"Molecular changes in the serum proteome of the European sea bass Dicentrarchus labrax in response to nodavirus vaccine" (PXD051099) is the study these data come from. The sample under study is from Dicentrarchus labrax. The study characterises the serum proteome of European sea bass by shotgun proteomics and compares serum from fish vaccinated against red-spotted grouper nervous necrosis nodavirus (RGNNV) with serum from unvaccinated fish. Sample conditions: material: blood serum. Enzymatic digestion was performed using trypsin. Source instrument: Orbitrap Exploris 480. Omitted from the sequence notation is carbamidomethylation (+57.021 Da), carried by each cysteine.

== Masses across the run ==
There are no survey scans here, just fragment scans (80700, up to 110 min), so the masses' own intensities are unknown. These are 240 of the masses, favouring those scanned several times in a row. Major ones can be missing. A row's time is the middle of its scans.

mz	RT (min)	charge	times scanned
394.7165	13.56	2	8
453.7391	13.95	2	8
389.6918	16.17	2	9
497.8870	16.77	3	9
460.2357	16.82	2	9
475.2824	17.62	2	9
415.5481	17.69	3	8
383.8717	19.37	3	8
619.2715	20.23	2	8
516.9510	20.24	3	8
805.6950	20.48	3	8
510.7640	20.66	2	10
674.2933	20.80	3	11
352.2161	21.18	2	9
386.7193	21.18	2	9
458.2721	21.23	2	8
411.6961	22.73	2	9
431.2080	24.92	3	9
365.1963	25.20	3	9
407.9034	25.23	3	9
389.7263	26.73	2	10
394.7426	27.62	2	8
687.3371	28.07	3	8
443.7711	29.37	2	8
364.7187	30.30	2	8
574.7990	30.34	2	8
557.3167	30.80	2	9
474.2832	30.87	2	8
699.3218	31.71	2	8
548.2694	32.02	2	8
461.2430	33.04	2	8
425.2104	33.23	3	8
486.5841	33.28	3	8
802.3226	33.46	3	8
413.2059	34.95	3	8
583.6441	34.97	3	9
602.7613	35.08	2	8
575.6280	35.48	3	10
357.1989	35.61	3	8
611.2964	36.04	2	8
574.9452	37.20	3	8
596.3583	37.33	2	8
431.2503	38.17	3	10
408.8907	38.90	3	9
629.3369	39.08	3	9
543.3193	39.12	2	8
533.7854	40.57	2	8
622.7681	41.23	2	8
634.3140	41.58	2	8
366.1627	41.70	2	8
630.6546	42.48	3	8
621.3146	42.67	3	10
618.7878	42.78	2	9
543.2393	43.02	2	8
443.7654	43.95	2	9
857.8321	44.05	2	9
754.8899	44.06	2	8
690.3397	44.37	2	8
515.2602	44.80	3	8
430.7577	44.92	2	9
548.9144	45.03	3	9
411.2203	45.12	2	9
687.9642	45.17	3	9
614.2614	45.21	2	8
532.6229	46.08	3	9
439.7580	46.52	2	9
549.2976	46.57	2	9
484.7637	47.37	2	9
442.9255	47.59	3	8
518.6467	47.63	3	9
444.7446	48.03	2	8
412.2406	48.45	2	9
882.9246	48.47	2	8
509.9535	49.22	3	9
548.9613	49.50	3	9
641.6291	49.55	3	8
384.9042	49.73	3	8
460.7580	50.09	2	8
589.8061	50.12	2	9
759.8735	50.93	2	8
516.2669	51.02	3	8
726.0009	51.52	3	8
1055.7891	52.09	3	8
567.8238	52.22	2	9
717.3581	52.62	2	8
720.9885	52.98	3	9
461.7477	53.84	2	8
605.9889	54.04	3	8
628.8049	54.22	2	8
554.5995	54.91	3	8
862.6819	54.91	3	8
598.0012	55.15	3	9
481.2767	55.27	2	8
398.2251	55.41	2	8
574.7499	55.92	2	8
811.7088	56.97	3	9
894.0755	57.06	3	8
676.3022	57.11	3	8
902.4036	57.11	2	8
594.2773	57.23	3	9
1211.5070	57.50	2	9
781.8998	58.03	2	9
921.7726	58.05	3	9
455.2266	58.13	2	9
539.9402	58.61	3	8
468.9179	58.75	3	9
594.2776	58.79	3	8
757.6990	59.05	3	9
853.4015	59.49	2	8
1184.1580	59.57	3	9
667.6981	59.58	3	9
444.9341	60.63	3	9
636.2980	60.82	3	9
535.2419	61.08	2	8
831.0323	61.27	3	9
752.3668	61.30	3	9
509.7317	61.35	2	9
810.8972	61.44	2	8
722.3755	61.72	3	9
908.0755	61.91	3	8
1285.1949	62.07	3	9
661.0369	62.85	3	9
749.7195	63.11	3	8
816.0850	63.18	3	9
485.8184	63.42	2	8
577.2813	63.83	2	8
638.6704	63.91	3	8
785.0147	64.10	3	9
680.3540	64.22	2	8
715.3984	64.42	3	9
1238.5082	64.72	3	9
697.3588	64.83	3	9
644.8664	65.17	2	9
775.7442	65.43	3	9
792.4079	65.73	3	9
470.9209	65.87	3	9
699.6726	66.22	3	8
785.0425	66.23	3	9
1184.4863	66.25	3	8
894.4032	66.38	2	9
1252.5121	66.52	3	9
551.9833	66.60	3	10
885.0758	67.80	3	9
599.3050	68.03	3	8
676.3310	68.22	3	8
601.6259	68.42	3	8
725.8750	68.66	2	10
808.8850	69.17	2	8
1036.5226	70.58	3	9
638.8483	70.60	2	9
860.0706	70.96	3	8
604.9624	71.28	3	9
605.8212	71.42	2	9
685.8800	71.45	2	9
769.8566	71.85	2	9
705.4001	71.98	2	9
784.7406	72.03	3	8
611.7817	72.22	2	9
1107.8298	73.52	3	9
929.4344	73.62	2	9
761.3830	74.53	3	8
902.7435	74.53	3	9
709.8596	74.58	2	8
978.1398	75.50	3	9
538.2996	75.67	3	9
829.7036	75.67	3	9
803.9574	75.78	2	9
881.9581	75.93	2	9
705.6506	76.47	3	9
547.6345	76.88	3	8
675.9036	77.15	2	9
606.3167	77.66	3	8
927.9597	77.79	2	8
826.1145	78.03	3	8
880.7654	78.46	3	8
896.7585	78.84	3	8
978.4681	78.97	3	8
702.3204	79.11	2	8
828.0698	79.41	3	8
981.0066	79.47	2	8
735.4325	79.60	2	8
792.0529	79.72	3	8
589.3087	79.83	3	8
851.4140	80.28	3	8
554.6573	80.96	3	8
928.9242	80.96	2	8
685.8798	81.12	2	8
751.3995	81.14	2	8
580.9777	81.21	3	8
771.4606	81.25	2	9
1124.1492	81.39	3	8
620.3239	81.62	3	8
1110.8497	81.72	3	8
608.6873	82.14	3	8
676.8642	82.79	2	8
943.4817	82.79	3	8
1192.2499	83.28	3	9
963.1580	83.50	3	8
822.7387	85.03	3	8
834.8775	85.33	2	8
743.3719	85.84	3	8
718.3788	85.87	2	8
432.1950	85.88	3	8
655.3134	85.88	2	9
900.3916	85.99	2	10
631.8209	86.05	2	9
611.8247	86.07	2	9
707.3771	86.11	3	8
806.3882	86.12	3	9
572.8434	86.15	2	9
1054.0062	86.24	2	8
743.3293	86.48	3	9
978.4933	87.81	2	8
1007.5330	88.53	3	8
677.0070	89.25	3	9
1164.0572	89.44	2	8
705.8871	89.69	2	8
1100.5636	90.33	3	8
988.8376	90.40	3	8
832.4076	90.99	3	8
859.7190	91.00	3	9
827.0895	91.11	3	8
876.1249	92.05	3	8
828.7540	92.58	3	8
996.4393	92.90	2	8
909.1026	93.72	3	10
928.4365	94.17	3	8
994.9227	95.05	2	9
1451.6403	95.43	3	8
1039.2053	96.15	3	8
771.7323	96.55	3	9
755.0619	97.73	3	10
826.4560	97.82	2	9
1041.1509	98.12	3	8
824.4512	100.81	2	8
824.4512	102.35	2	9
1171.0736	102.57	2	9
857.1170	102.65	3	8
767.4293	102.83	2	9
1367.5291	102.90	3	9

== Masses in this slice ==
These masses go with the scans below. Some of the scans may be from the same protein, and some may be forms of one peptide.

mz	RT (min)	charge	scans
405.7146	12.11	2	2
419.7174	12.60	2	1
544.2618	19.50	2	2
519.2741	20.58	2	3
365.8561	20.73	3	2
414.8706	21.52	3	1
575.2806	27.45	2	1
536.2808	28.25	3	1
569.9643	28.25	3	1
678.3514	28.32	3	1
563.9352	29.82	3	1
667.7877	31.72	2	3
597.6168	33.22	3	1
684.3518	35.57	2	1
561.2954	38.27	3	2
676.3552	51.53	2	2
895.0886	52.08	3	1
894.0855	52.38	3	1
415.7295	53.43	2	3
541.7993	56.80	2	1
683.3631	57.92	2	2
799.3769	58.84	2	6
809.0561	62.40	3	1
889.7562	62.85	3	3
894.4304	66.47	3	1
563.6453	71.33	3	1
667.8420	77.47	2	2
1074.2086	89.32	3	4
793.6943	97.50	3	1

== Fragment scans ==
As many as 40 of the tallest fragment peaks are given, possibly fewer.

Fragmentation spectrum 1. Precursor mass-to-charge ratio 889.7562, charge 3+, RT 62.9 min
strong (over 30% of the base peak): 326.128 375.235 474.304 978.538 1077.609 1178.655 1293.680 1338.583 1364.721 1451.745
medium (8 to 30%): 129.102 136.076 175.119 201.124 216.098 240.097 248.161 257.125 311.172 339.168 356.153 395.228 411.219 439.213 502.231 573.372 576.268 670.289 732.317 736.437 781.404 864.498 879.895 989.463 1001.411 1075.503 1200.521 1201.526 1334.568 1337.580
Peak assignments: y1 +R = 175.119, y5 = 732.317, y8 +SAV = 989.463, y11 +TED = 1334.568, b2 +QQ = 257.125, b2-NH3 = 240.097, b3-NH3 = 339.168, b4-NH3 = 502.231, b9-NH3 = 1075.503, imm. Y = 136.076
Leading candidate: QQVYLQMNSLKTEDSAVYYCAR
Est. probability: 60%
Not ruled out: -
Source protein: Ig-like domain-containing protein (A0A8P4GHE9), if the peptide is right
Further peaks fit a co-eluting peptide: ISQSADTVNQYVVSLR/2 at m/z 890.47, with b2 = 201.124, y3 = 375.235, y4 = 474.304, y5 = 573.372, y6 = 736.437, y7 = 864.498, y8 = 978.538, y9 = 1077.609, y10 = 1178.655, y11 = 1293.680, y12 = 1364.721, y13 = 1451.745

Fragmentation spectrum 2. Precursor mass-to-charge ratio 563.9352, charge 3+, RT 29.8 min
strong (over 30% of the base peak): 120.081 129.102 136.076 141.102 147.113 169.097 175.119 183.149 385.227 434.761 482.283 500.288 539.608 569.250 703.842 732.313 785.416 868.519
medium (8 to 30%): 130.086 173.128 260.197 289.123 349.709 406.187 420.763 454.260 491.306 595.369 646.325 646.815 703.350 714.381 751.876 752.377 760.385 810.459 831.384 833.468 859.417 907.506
Peak assignments: y1 +R = 175.119, y3 +CA = 406.187, y4 +Y = 569.250, y5 +Y = 732.313, y6 +V = 831.384, b8 = 859.417, a2 = 173.128, imm. Y = 136.076
Leading candidate: SLKQEDSAVYYCAR
Est. probability: 90%
Not ruled out: -
Source protein: a variant or close relative of Ig-like domain-containing protein (A0A8P4GHE9)

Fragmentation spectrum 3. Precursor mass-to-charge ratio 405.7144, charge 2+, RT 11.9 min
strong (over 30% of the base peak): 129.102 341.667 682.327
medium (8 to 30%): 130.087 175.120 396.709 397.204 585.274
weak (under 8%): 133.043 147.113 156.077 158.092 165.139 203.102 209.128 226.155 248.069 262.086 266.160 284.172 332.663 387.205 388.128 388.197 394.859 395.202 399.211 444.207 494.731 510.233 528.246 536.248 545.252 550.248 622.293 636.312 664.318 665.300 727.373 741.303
Peak assignments: y1 +R = 175.120, y3 +SH = 399.211, y5 +GE = 585.274, y6 +P = 682.327, y6++ = 341.667, b2 +KP = 226.155, b6 = 636.312, y1-NH3 = 158.092, y6-H2O = 664.318, y6-NH3 = 665.300, y6-H2O++ = 332.663, b2-NH3 = 209.128, prec-H2O++ = 396.709, prec-NH3++ = 397.204
Leading candidate: KPGESHR
Est. probability: 99%
Not ruled out: -
Source protein: a variant or close relative of Ig-like domain-containing protein (A0A8P4GHE9)

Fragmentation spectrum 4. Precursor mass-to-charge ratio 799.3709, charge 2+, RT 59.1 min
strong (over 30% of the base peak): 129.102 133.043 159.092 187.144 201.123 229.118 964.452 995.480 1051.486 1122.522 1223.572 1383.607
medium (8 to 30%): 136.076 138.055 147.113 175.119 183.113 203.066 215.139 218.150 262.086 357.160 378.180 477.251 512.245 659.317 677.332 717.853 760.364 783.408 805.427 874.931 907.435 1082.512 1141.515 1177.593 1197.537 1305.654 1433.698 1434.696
Peak assignments: y1 +R = 175.119, y4 +SSY = 512.245, y5 +F = 659.317, y6 +T = 760.364, y7 +F = 907.435, y8 +G = 964.452, y9 +S = 1051.486, y10 +A = 1122.522, y11 +T = 1223.572, y12 +C = 1383.607, b2 +LT = 215.139, b3-H2O = 357.160, a2 = 187.144, internal-TC = 262.086, imm. C(cam) = 133.043, imm. Y = 136.076
Leading candidate: LTCTASGFTFSSYR
Est. probability: 99%
Not ruled out: -
Source protein: a variant or close relative of Ig-like domain-containing protein (A0A8P4GHE9)
Further peaks fit a co-eluting peptide: IDSSDESNIEQEEIKAEVCAK/3 at m/z 798.70, with y1 = 147.113, y2 = 218.150, b2 = 229.118, y3 = 378.180, y4 = 477.251, y6 = 677.332, y7 = 805.427, y12 = 1433.698

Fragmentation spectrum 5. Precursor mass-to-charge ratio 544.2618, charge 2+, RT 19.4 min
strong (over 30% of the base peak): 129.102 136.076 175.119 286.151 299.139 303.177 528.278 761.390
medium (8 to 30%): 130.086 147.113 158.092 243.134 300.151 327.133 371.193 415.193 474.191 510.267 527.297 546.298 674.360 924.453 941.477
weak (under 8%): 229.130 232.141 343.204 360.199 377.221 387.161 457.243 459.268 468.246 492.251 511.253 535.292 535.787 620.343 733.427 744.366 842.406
Peak assignments: y1 +R = 175.119, y2 +G = 232.141, y3 +Q = 360.199, y4 +V = 459.268, y5 +S = 546.298, y6 +Q = 674.360, y7 +S = 761.390, y8 +Y = 924.453, b2 +YY = 327.133, y1-NH3 = 158.092, y7-NH3 = 744.366, a2 = 299.139, imm. Y = 136.076
Leading candidate: YYSQSVQGR
Est. probability: 99%
Not ruled out: -
Source protein: a variant or close relative of Ig-like domain-containing protein (A0A8P4GHE9)

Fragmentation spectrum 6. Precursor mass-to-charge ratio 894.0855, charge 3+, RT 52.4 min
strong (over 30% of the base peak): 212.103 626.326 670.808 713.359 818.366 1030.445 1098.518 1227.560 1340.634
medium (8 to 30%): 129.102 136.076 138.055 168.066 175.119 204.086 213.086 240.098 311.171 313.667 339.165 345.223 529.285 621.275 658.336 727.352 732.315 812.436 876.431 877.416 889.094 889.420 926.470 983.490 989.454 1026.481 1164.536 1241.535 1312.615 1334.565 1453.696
Peak assignments: y1 +R = 175.119, y5 = 626.326, y5++ = 313.667, y6 +S = 713.359, y7 +V = 812.436, y8 +N = 926.470, y9 +G = 983.490, b5 = 658.336, b6 +C = 818.366, b8 +PD = 1030.445, b10 +PN = 1241.535, b10++ = 621.275, b11++ +V = 670.808, b12 +L = 1453.696, b12++ = 727.352, internal-PN = 212.103, internal-PD = 213.086, internal-PNV = 311.171
Leading candidate: CRIVECPDPNVLENGNVSPPQER selected as M+1
Est. probability: 90%
Not ruled out: -
Source protein: C3/C5 convertase (LOC127363596, A0A8C4EH92)

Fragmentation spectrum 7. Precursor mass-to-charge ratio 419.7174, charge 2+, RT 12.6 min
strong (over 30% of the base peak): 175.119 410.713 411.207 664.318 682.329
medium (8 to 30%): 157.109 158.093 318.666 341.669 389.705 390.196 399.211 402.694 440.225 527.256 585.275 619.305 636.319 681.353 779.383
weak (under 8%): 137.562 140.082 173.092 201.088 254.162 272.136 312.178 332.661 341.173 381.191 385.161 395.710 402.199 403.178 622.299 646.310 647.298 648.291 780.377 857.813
Peak assignments: y1 +R = 175.119, y2 +H = 312.178, y3 +S = 399.211, y5 +GE = 585.275, y6 +P = 682.329, y6++ = 341.669, b2 +RP = 254.162, b4 +GE = 440.225, b5 +S = 527.256, b6 +H = 664.318, b6++ = 332.661, y1-H2O = 157.109, y1-NH3 = 158.093, b6-H2O = 646.310, a6 = 636.319, prec-H2O++ = 410.713, prec-NH3++ = 411.207
Leading candidate: RPGESHR
Est. probability: 99%
Not ruled out: -
Source protein: Ig-like domain-containing protein (A0A8P4GHE9)

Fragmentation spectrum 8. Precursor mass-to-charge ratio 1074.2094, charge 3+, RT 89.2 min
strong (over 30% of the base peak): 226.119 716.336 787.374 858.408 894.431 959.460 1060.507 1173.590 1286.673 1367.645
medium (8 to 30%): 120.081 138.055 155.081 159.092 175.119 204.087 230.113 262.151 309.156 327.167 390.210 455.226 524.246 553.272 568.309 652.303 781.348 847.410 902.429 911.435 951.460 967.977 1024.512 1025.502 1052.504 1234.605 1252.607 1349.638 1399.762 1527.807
Peak assignments: nothing assigned
Leading candidate: none found

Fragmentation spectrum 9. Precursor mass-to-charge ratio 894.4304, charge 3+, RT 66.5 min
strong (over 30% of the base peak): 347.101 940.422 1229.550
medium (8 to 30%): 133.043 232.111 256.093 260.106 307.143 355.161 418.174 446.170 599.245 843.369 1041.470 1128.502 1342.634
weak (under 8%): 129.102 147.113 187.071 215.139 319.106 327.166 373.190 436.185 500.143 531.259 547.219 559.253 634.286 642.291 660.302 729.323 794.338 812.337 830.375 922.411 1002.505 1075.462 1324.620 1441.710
Peak assignments: imm. C(cam) = 133.043
Leading candidate: QQLYLQMNSLKTEDSAVYYCAR
Est. probability: 55%
Not ruled out: -
Source protein: a variant or close relative of Ig-like domain-containing protein (A0A8P4GHE9), if the peptide is right
Further peaks fit a co-eluting peptide: GECVLTSTPPFYECK/2 at m/z 894.40, with y1 = 147.113, b2 = 187.071, y2 = 307.143, b3 = 347.101, y3 = 436.185, b4 = 446.170, b5 = 559.253, y4 = 599.245, b6 = 660.302, y6 = 843.369, y7 = 940.422, y8 = 1041.470, y9 = 1128.502, y10 = 1229.550, y11 = 1342.634, y12 = 1441.710

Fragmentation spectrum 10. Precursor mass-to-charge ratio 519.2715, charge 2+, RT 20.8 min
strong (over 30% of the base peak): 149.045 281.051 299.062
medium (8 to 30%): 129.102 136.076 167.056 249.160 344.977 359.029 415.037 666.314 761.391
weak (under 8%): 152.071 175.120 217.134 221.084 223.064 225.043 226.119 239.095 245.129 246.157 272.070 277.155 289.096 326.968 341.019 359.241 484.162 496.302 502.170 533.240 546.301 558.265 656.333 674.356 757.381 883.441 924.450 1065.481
Peak assignments: y1 +R = 175.120, y5 = 546.301, y6 +Q = 674.356, y7 +S = 761.391, y8 +Y = 924.450, b2 +LY = 277.155, a2 = 249.160, imm. Y = 136.076
Leading candidate: LYSQSVQGR
Est. probability: 90%
Not ruled out: -
Source protein: Ig-like domain-containing protein (A0A8P4GHE9)

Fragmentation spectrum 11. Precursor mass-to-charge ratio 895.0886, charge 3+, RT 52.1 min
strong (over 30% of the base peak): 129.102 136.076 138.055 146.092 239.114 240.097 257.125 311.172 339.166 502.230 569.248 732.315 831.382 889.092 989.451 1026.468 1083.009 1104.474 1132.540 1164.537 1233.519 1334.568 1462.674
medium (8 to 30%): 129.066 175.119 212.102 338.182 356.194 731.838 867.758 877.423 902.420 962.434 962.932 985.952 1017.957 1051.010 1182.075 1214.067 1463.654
Peak assignments: y1 +R = 175.119, y4 +YCA = 569.248, y5 +Y = 732.315, y6 +V = 831.382, y7 +A = 902.420, y8 +S = 989.451, y9 +D = 1104.474, y10 +E = 1233.519, y11 +T = 1334.568, y12 +K = 1462.674, y12++ = 731.838, y16++ = 962.434, y17++ +Q = 1026.468, y18++ +L = 1083.009, y19++ +Y = 1164.537, y20++ +V = 1214.067, b2 +QQ = 257.125, b3 +V = 356.194, y17-NH3++ = 1017.957, y18-CH4SO++ = 1051.010, y19-CH4SO++ = 1132.540, y20-CH4SO++ = 1182.075, b2-H2O = 239.114, b2-NH3 = 240.097, b3-H2O = 338.182, b3-NH3 = 339.166, b4-NH3 = 502.230, prec-H2O+++ = 889.092, imm. Y = 136.076, y16++ 13C = 962.932
Leading candidate: QQVYLQM(ox)NSLKTEDSAVYYCAR
Est. probability: 99%
Not ruled out: -
Source protein: Ig-like domain-containing protein (A0A8P4GHE9)

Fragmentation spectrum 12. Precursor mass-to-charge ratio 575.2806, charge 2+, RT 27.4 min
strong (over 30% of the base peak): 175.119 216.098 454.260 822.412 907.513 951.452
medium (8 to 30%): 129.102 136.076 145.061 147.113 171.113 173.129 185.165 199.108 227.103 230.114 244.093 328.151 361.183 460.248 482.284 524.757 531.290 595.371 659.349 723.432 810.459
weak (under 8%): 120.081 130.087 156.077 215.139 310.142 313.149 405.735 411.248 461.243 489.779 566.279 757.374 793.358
Peak assignments: y1 +R = 175.119, y3 +AD = 361.183, y4 +V = 460.248, y5 +A = 531.290, y6 +Q = 659.349, y7 +Y = 822.412, y8 +E = 951.452, y9++ +P = 524.757, b2 +TP = 199.108, b3 +E = 328.151, b3-H2O = 310.142, a2 = 171.113, prec-H2O++ = 566.279, imm. Y = 136.076
Leading candidate: TPEYQAVADR
Est. probability: 99%
Not ruled out: -
Source protein: Arylsulfatase G (arsg, A0A8C4NPQ6)

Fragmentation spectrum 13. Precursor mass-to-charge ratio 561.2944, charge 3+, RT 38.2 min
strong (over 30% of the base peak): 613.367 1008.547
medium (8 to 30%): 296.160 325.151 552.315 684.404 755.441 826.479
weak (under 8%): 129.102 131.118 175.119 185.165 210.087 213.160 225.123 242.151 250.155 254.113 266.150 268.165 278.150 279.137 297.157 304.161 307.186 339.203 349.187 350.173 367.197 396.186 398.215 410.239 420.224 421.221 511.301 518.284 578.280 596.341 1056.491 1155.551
Peak assignments: y1 +R = 175.119, b9++ = 552.315
Leading candidate: KTVRYQDVLDSMAR
Est. probability: 40%
Not ruled out: -
Source protein: Semaphorin-4C (sema4c, A0A8C4E070), if the peptide is right

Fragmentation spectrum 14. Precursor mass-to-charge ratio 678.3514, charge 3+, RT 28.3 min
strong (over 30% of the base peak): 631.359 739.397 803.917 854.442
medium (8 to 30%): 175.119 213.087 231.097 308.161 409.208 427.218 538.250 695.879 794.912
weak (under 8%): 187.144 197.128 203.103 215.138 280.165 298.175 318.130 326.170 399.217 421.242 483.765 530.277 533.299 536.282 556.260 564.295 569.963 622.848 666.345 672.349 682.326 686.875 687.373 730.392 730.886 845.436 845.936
Peak assignments: y1 +R = 175.119, y6 = 682.326, y8++ +KR = 483.765, y9++ +V = 533.299, y11++ +PV = 631.359, y12++ +E = 695.879, y13++ +S = 739.397, y14++ +E = 803.917, y15++ +T = 854.442, y15+++ = 569.963, b2 +(pyro)-QT = 213.087, b3 +L = 326.170, b4 +T = 427.218, b5 +E = 556.260, y11-NH3++ = 622.848, y12-H2O++ = 686.875, y12-NH3++ = 687.373, y13-H2O++ = 730.392, y13-NH3++ = 730.886, y14-H2O++ = 794.912, y15-H2O++ = 845.436, y15-NH3++ = 845.936, b3-H2O = 308.161, b4-H2O = 409.208, b5-H2O = 538.250, a3 = 298.175, prec-H2O+++ = 672.349, internal-TL-CO = 187.144, internal-PV = 197.128, internal-TE-CO = 203.103, internal-TL = 215.138, internal-TE = 231.097, internal-TES = 318.130
Leading candidate: (pyro)-QTLTESEPVVKRPGESHR
Est. probability: 99%
Not ruled out: -
Source protein: Ig-like domain-containing protein (A0A8P4GHE9)

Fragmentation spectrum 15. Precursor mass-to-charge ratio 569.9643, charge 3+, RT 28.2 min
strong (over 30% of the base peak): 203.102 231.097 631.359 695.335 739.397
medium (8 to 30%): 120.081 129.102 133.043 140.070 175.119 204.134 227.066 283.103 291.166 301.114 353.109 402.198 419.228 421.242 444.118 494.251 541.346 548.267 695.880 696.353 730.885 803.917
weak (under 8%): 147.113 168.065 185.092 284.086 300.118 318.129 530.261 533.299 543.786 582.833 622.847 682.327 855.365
Compared with scan 14, the neutral mass is about 325.16 Da lighter. Shared peaks include that scan's y1, y6, y9++, y11++, y12++, y13++ and y14++. Shifted by that mass: scan 14's b5 to 231.097 (b2 here).
Peak assignments: y1 +R = 175.119, y6 = 682.327, y9++ +VKR = 533.299, y10++ +V = 582.833, y11++ +P = 631.359, y12++ +E = 695.880, y13++ +S = 739.397, y14++ +E = 803.917, b2 +TE = 231.097, b3 +S = 318.129, y11-NH3++ = 622.847, y13-NH3++ = 730.885, b3-H2O = 300.118, a2 = 203.102
Leading candidate: TESEPVVKRPGESHR
Est. probability: 99%
Not ruled out: -
Source protein: Ig-like domain-containing protein (A0A8P4GHE9)

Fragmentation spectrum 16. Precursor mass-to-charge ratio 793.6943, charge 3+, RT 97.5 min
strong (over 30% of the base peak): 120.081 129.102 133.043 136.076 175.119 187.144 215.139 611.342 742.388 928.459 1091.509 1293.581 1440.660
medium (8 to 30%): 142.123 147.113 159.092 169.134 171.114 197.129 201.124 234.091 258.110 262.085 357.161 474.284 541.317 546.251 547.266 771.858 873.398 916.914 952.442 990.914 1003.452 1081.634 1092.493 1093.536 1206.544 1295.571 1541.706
Peak assignments: y1 +R = 175.119, y3 +WI = 474.284, y4 +H = 611.342, y5 +M = 742.388, y6 +W = 928.459, y7 +Y = 1091.509, y8 +D = 1206.544, y9 +S = 1293.581, y10 +F = 1440.660, y11 +T = 1541.706, y13++ +GF = 873.398, y14++ +S = 916.914, y15++ +A = 952.442, b2 +LT = 215.139, b2-H2O = 197.129, b3-H2O = 357.161, a2 = 187.144, internal-TC-CO = 234.091, internal-TC = 262.085, imm. F = 120.081, imm. C(cam) = 133.043, imm. Y = 136.076, imm. W = 159.092
Leading candidate: LTCTASGFTFSDYWMHWIR
Est. probability: 99%
Not ruled out: -
Source protein: a variant or close relative of Ig-like domain-containing protein (A0A8P4GHE9)

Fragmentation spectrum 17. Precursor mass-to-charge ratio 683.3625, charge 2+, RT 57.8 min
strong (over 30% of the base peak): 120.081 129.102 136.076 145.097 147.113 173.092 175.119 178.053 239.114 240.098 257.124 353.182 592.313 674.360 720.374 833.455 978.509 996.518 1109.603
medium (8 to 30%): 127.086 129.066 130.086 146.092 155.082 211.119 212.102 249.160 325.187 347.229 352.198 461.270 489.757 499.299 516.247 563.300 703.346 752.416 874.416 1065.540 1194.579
Peak assignments: y1 +K = 147.113, y3 +SL = 347.229, y4 +N = 461.270, y5 +M = 592.313, y6 +Q = 720.374, y7 +L = 833.455, y8 +Y = 996.518, y9 +L = 1109.603, b2 +QQ = 257.124, y1-H2O = 129.102, y1-NH3 = 130.086, y6-NH3 = 703.346, y8-H2O = 978.509, y8-H2O++ = 489.757, b2-H2O = 239.114, b2-NH3 = 240.098, b3-H2O = 352.198, b3-NH3 = 353.182, b4-NH3 = 516.247, prec-H2O++ = 674.360, imm. Y = 136.076
Leading candidate: QQLYLQMNSLK
Est. probability: 99%
Not ruled out: -
Source protein: a variant or close relative of Ig-like domain-containing protein (A0A8P4GHE9)

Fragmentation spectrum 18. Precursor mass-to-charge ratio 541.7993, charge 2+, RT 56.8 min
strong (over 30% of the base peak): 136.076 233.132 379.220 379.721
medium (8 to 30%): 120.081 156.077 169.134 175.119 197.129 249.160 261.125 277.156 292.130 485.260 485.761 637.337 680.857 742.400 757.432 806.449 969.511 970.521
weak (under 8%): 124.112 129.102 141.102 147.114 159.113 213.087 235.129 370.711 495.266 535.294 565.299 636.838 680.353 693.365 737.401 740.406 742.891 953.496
Peak assignments: y1 +K = 147.114, y5 = 565.299, y6 +Q = 693.365, y7 +L = 806.449, y8 +Y = 969.511, y8++ = 485.260, b2 +LY = 277.156, y1-H2O = 129.102, a2 = 249.160, imm. Y = 136.076, y8 13C = 970.521
Leading candidate: LYLQMSSLK
Est. probability: 99%
Not ruled out: -
Source protein: a variant or close relative of Ig-like domain-containing protein (A0A8P4GHE9)

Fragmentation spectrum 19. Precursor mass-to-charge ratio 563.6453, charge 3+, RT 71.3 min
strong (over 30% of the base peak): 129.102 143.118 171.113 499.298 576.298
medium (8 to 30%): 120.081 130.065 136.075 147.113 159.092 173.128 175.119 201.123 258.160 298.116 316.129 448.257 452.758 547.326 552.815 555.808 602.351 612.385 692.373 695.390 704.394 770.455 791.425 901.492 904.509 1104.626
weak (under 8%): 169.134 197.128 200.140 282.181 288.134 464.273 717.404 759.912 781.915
Peak assignments: y1 +K = 147.113, y6 = 576.298, y7 +K = 704.394, y8 +S = 791.425, y9 +L = 904.509, y9++ = 452.758, y11 +SL = 1104.626, y11++ = 552.815, y12++ +V = 602.351, y13++ +W = 695.390, y14++ +E = 759.912, b2 +GL = 171.113, y1-H2O = 129.102, a2 = 143.118, internal-SL-CO = 173.128, internal-SL = 201.123, internal-EW-CO = 288.134, internal-EW-H2O = 298.116, internal-EW = 316.129
Leading candidate: GLEWVSLLSKPSGSTK
Est. probability: 99%
Not ruled out: -
Source protein: a variant or close relative of Ig-like domain-containing protein (A0A8P4GHE9)

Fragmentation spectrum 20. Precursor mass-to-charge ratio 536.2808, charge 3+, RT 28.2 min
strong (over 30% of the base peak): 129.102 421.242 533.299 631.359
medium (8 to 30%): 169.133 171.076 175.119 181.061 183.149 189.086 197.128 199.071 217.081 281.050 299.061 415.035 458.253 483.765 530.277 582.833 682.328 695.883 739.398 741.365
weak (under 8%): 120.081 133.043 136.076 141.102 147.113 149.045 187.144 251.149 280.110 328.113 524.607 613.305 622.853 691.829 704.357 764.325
Compared with scan 15, the neutral mass is about 101.05 Da lighter. Recurring here: scan 15's y1, y6, y9++, y10++, y11++, y12++ and y13++. Shifted by that mass: scan 15's b3 to 217.081 (b2 here).
Peak assignments: y1 +R = 175.119, y6 = 682.328, y8++ +KR = 483.765, y9++ +V = 533.299, y10++ +V = 582.833, y11++ +P = 631.359, y11+++ = 421.242, y12++ +E = 695.883, y13++ +S = 739.398, b2 +ES = 217.081, b2-H2O = 199.071, b3-H2O = 328.113, a2 = 189.086, prec-H2O+++ = 530.277, internal-PV-CO = 169.133, internal-PV = 197.128
Leading candidate: ESEPVVKRPGESHR
Est. probability: 99%
Not ruled out: -
Source protein: Ig-like domain-containing protein (A0A8P4GHE9)

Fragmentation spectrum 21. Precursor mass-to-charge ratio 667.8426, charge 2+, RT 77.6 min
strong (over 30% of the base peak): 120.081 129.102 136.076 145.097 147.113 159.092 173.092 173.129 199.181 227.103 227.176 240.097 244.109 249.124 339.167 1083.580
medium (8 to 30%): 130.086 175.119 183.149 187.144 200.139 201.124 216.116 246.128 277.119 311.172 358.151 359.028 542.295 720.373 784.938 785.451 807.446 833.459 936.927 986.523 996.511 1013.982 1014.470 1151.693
Peak assignments: y1 +K = 147.113, y6 = 720.373, y7 +L = 833.459, y8 +Y = 996.511, b2 +(pyro)-QQ = 240.097, b3 +V = 339.167, y1-H2O = 129.102, y1-NH3 = 130.086, a3 = 311.172, imm. Y = 136.076
Leading candidate: (pyro)-QQVYLQMNSLK
Est. probability: 99%
Not ruled out: -
Source protein: Ig-like domain-containing protein (A0A8P4GHE9)

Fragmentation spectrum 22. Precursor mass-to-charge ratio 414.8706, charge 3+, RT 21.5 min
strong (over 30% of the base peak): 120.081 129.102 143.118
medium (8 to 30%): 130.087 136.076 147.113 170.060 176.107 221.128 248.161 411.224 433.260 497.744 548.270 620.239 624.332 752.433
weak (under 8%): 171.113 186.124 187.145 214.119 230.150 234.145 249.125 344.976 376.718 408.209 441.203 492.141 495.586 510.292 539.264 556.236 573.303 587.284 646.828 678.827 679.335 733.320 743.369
Peak assignments: y1 +K = 147.113, y2 +S = 234.145, y4 +SS = 408.209, y8++ = 441.203, y9++ +I = 497.744, y10++ +T = 548.270, b2 +FT = 249.125, y1-H2O = 129.102, y1-NH3 = 130.087, y10-H2O++ = 539.264, a2 = 221.128, imm. F = 120.081
Leading candidate: FTISRDDSSSK
Est. probability: 99%
Not ruled out: -
Source protein: a variant or close relative of Ig-like domain-containing protein (A0A8P4GHE9)

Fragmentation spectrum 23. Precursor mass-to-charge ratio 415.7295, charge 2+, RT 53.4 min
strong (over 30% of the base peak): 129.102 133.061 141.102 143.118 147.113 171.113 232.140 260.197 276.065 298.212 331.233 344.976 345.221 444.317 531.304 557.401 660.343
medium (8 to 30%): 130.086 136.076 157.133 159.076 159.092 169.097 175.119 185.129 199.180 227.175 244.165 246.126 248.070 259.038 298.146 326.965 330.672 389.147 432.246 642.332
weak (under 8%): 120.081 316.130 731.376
Peak assignments: y1 +R = 175.119, y2 +G = 232.140, y3 +I = 345.221, y4 +W = 531.304, y5 +E = 660.343, y5++ = 330.672, b2 +GL = 171.113, y5-H2O = 642.332, a2 = 143.118, imm. W = 159.092
Leading candidate: GLEWIGR
Est. probability: 80%
Not ruled out: -
Source protein: a variant or close relative of Ig-like domain-containing protein (A0A8P4GHE9), if the peptide is right

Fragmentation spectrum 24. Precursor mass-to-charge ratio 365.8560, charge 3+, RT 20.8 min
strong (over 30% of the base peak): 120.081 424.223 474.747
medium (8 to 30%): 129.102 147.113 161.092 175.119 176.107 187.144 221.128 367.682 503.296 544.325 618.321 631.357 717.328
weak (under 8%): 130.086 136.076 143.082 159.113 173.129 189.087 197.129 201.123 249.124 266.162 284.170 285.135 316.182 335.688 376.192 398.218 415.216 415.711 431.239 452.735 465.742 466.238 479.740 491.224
Peak assignments: y1 +R = 175.119, y3 +NS = 376.192, y4 +D = 491.224, y6++ +SR = 367.682, y7++ +I = 424.223, y8++ +T = 474.747, b2 +FT = 249.124, y6-NH3 = 717.328, y7-H2O++ = 415.216, y7-NH3++ = 415.711, y8-H2O++ = 465.742, y8-NH3++ = 466.238, a2 = 221.128, internal-IS-CO = 173.129, internal-IS = 201.123, imm. F = 120.081
Leading candidate: FTISRDNSR
Est. probability: 99%
Not ruled out: -
Source protein: Ig-like domain-containing protein (A0A8P4GHE9)

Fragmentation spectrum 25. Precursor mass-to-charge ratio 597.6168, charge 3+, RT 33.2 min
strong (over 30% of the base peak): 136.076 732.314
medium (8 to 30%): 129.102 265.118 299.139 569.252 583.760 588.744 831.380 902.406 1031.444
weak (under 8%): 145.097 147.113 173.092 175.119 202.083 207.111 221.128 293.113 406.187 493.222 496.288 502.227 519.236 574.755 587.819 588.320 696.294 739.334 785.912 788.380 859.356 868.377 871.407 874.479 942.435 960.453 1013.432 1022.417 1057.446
Peak assignments: y1 +R = 175.119, y3 +CA = 406.187, y4 +Y = 569.252, y5 +Y = 732.314, y6 +V = 831.380, b2 +NS = 202.083, b7 = 788.380, b9 +TA = 960.453, b8-H2O = 871.407, internal-TA-CO = 145.097, internal-TA = 173.092, imm. Y = 136.076
Leading candidate: NSLKTEDTAVYYCAR
Est. probability: 99%
Not ruled out: -
Source protein: a variant or close relative of Ig-like domain-containing protein (A0A8P4GHE9)

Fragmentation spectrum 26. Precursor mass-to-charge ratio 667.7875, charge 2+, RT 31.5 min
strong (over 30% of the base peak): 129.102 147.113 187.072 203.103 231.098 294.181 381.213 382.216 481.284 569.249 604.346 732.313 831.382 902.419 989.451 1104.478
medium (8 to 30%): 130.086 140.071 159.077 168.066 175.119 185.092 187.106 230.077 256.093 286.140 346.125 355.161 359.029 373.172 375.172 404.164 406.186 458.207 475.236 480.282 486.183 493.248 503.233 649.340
Compared with scan 11, the neutral mass is about 1348.68 Da lighter. The peaks in common include scan 11's y1, y4, y5, y6, y7, y8 and y9.
Peak assignments: y1 +R = 175.119, y3 +CA = 406.186, y4 +Y = 569.249, y5 +Y = 732.313, y6 +V = 831.382, y7 +A = 902.419, y8 +S = 989.451, y9 +D = 1104.478, b2 +TE = 231.098, b3 +D = 346.125, b5-H2O = 486.183, a2 = 203.103, internal-SA = 159.077, internal-DSAV = 373.172
Leading candidate: TEDSAVYYCAR
Est. probability: 99%
Not ruled out: -
Source protein: Ig-like domain-containing protein (A0A8P4GHE9)

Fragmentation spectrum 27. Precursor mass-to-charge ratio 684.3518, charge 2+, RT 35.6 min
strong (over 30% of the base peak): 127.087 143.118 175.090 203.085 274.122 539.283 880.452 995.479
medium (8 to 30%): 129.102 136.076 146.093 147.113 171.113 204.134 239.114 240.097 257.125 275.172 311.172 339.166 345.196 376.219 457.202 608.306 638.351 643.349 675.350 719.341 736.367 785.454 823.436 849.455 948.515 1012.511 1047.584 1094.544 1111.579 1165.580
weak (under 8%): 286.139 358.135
Peak assignments: y1 +K = 147.113, y5 = 608.306, y6 +Q = 736.367, y7 +L = 849.455, y8 +Y = 1012.511, y9 +V = 1111.579, b2 +QQ = 257.125, y1-H2O = 129.102, y6-NH3 = 719.341, y7-CH4SO = 785.454, y8-CH4SO = 948.515, y8-NH3 = 995.479, y9-CH4SO = 1047.584, y9-NH3 = 1094.544, b2-H2O = 239.114, b2-NH3 = 240.097, b3-NH3 = 339.166, prec-H2O++ = 675.350, imm. Y = 136.076
Leading candidate: QQVYLQM(ox)NSLK
Est. probability: 99%
Not ruled out: -
Source protein: Ig-like domain-containing protein (A0A8P4GHE9)

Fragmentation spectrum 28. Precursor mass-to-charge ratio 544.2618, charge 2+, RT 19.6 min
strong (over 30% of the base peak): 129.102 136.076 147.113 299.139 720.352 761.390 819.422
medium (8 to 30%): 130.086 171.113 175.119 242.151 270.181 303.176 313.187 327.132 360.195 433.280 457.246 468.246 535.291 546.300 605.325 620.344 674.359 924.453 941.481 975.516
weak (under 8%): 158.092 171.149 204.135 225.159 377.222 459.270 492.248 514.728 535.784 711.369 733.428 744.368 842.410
The same precursor as scan 5 and at about the same time. The peaks in common include that scan's b2, y1, y3, y4, y5, y6, y7 and y8.
Peak assignments: y1 +R = 175.119, y3 +QG = 360.195, y4 +V = 459.270, y5 +S = 546.300, y6 +Q = 674.359, y7 +S = 761.390, y8 +Y = 924.453, b2 +YY = 327.132, y1-NH3 = 158.092, y7-NH3 = 744.368, a2 = 299.139, imm. Y = 136.076
Leading candidate: YYSQSVQGR
Est. probability: 99%
Not ruled out: -
Source protein: a variant or close relative of Ig-like domain-containing protein (A0A8P4GHE9)

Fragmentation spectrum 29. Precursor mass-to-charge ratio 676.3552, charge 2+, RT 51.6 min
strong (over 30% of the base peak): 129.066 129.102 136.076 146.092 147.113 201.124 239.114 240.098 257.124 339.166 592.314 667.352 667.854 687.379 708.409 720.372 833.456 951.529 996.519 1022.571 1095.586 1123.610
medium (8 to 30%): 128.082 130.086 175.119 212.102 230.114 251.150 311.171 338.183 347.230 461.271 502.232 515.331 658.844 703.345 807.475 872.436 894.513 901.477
Compared with scan 27, this peptide measures about 15.99 Da lighter. The peaks in common include scan 27's b2 and y1. Shifted by that mass: scan 27's y5 to 592.314, y6 to 720.372, y7 to 833.456, y8 to 996.519, y9 to 1095.586.
Peak assignments: y1 +K = 147.113, y3 +SL = 347.230, y4 +N = 461.271, y5 +M = 592.314, y6 +Q = 720.372, y7 +L = 833.456, y8 +Y = 996.519, y9 +V = 1095.586, b2 +QQ = 257.124, y1-H2O = 129.102, y1-NH3 = 130.086, y6-NH3 = 703.345, b2-H2O = 239.114, b2-NH3 = 240.098, b3-H2O = 338.183, b3-NH3 = 339.166, b4-NH3 = 502.232, prec-H2O++ = 667.352, internal-SL = 201.124, imm. Y = 136.076, prec-H2O++ 13C = 667.854
Leading candidate: QQVYLQMNSLK
Est. probability: 99%
Not ruled out: -
Source protein: Ig-like domain-containing protein (A0A8P4GHE9)
Further peaks fit a co-eluting peptide: QTTAGSVAVYLSR/2 at m/z 676.86, with y1 = 175.119, b2 = 230.114, y6 = 708.409, y7 = 807.475, y9 = 951.529, y10 = 1022.571, y11 = 1123.610

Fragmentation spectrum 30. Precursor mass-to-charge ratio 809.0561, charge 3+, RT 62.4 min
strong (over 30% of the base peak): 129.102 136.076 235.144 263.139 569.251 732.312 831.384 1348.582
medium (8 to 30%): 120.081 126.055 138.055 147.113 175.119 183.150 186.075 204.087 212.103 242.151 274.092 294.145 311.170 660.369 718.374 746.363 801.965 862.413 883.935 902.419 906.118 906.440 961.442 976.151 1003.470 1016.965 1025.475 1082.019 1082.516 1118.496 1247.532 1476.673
Relative to scan 25, the neutral mass is about 634.32 Da heavier. Shared peaks include that scan's y1, y4, y5 and y6.
Peak assignments: y1 +R = 175.119, y4 +YCA = 569.251, y5 +Y = 732.312, y6 +V = 831.384, y7 +A = 902.419, y8 +T = 1003.470, y9 +D = 1118.496, y10 +E = 1247.532, y11 +T = 1348.582, y12 +K = 1476.673, y16++ = 961.442, y17++ +Q = 1025.475, y18++ +L = 1082.019, b2 +VY = 263.139, y17-NH3++ = 1016.965, a2 = 235.144, internal-LQ = 242.151, imm. Y = 136.076, y18++ 13C = 1082.516
Leading candidate: VYLQMNSLKTEDTAVYYCAR
Est. probability: 99%
Not ruled out: -
Source protein: a variant or close relative of Ig-like domain-containing protein (A0A8P4GHE9)

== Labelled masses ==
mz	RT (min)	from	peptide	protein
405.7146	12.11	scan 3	KPGESHR	a variant or close relative of Ig-like domain-containing protein (A0A8P4GHE9)
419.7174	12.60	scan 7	RPGESHR	Ig-like domain-containing protein (A0A8P4GHE9)
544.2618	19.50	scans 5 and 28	YYSQSVQGR	a variant or close relative of Ig-like domain-containing protein (A0A8P4GHE9)
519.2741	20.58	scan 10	LYSQSVQGR	Ig-like domain-containing protein (A0A8P4GHE9)
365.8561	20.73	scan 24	FTISRDNSR	Ig-like domain-containing protein (A0A8P4GHE9)
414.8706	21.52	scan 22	FTISRDDSSSK	a variant or close relative of Ig-like domain-containing protein (A0A8P4GHE9)
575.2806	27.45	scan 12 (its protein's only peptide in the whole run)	TPEYQAVADR	arsg (rests on one peptide)
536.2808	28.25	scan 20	ESEPVVKRPGESHR	Ig-like domain-containing protein (A0A8P4GHE9)
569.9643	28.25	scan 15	TESEPVVKRPGESHR	Ig-like domain-containing protein (A0A8P4GHE9)
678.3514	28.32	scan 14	(pyro)-QTLTESEPVVKRPGESHR	Ig-like domain-containing protein (A0A8P4GHE9)
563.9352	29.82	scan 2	SLKQEDSAVYYCAR	a variant or close relative of Ig-like domain-containing protein (A0A8P4GHE9)
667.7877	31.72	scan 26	TEDSAVYYCAR	Ig-like domain-containing protein (A0A8P4GHE9)
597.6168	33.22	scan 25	NSLKTEDTAVYYCAR	a variant or close relative of Ig-like domain-containing protein (A0A8P4GHE9)
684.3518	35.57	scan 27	QQVYLQM(ox)NSLK	Ig-like domain-containing protein (A0A8P4GHE9)
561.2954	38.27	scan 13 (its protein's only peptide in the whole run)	KTVRYQDVLDSMAR (only a guess)	sema4c, if the peptide is right (rests on one peptide)
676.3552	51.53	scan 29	QQVYLQMNSLK	Ig-like domain-containing protein (A0A8P4GHE9)
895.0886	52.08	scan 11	QQVYLQM(ox)NSLKTEDSAVYYCAR	Ig-like domain-containing protein (A0A8P4GHE9)
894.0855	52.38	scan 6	CRIVECPDPNVLENGNVSPPQER selected as M+1	C3/C5 convertase (A0A8C4EH92)
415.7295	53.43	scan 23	GLEWIGR (uncertain)	a variant or close relative of Ig-like domain-containing protein (A0A8P4GHE9), if the peptide is right
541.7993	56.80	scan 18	LYLQMSSLK	a variant or close relative of Ig-like domain-containing protein (A0A8P4GHE9)
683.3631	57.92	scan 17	QQLYLQMNSLK	a variant or close relative of Ig-like domain-containing protein (A0A8P4GHE9)
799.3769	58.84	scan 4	LTCTASGFTFSSYR	a variant or close relative of Ig-like domain-containing protein (A0A8P4GHE9)
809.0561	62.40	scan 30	VYLQMNSLKTEDTAVYYCAR	a variant or close relative of Ig-like domain-containing protein (A0A8P4GHE9)
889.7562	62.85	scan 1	QQVYLQMNSLKTEDSAVYYCAR (uncertain)	Ig-like domain-containing protein (A0A8P4GHE9), if the peptide is right
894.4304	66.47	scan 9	QQLYLQMNSLKTEDSAVYYCAR (uncertain)	a variant or close relative of Ig-like domain-containing protein (A0A8P4GHE9), if the peptide is right
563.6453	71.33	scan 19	GLEWVSLLSKPSGSTK	a variant or close relative of Ig-like domain-containing protein (A0A8P4GHE9)
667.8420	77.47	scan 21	(pyro)-QQVYLQMNSLK	Ig-like domain-containing protein (A0A8P4GHE9)
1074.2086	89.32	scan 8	unknown	-
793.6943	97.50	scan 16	LTCTASGFTFSDYWMHWIR	a variant or close relative of Ig-like domain-containing protein (A0A8P4GHE9)

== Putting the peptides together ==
- Scans 2, 3, 4, 5, 7, 10, 11, 14, 15, 16, 17, 18, 19, 20, 21, 22, 24, 25, 26, 27, 28, 29 and 30: 20 peptides of Ig-like domain-containing protein (A0A8P4GHE9) or of its close relatives. Scans 1, 9 and 23 may belong here too.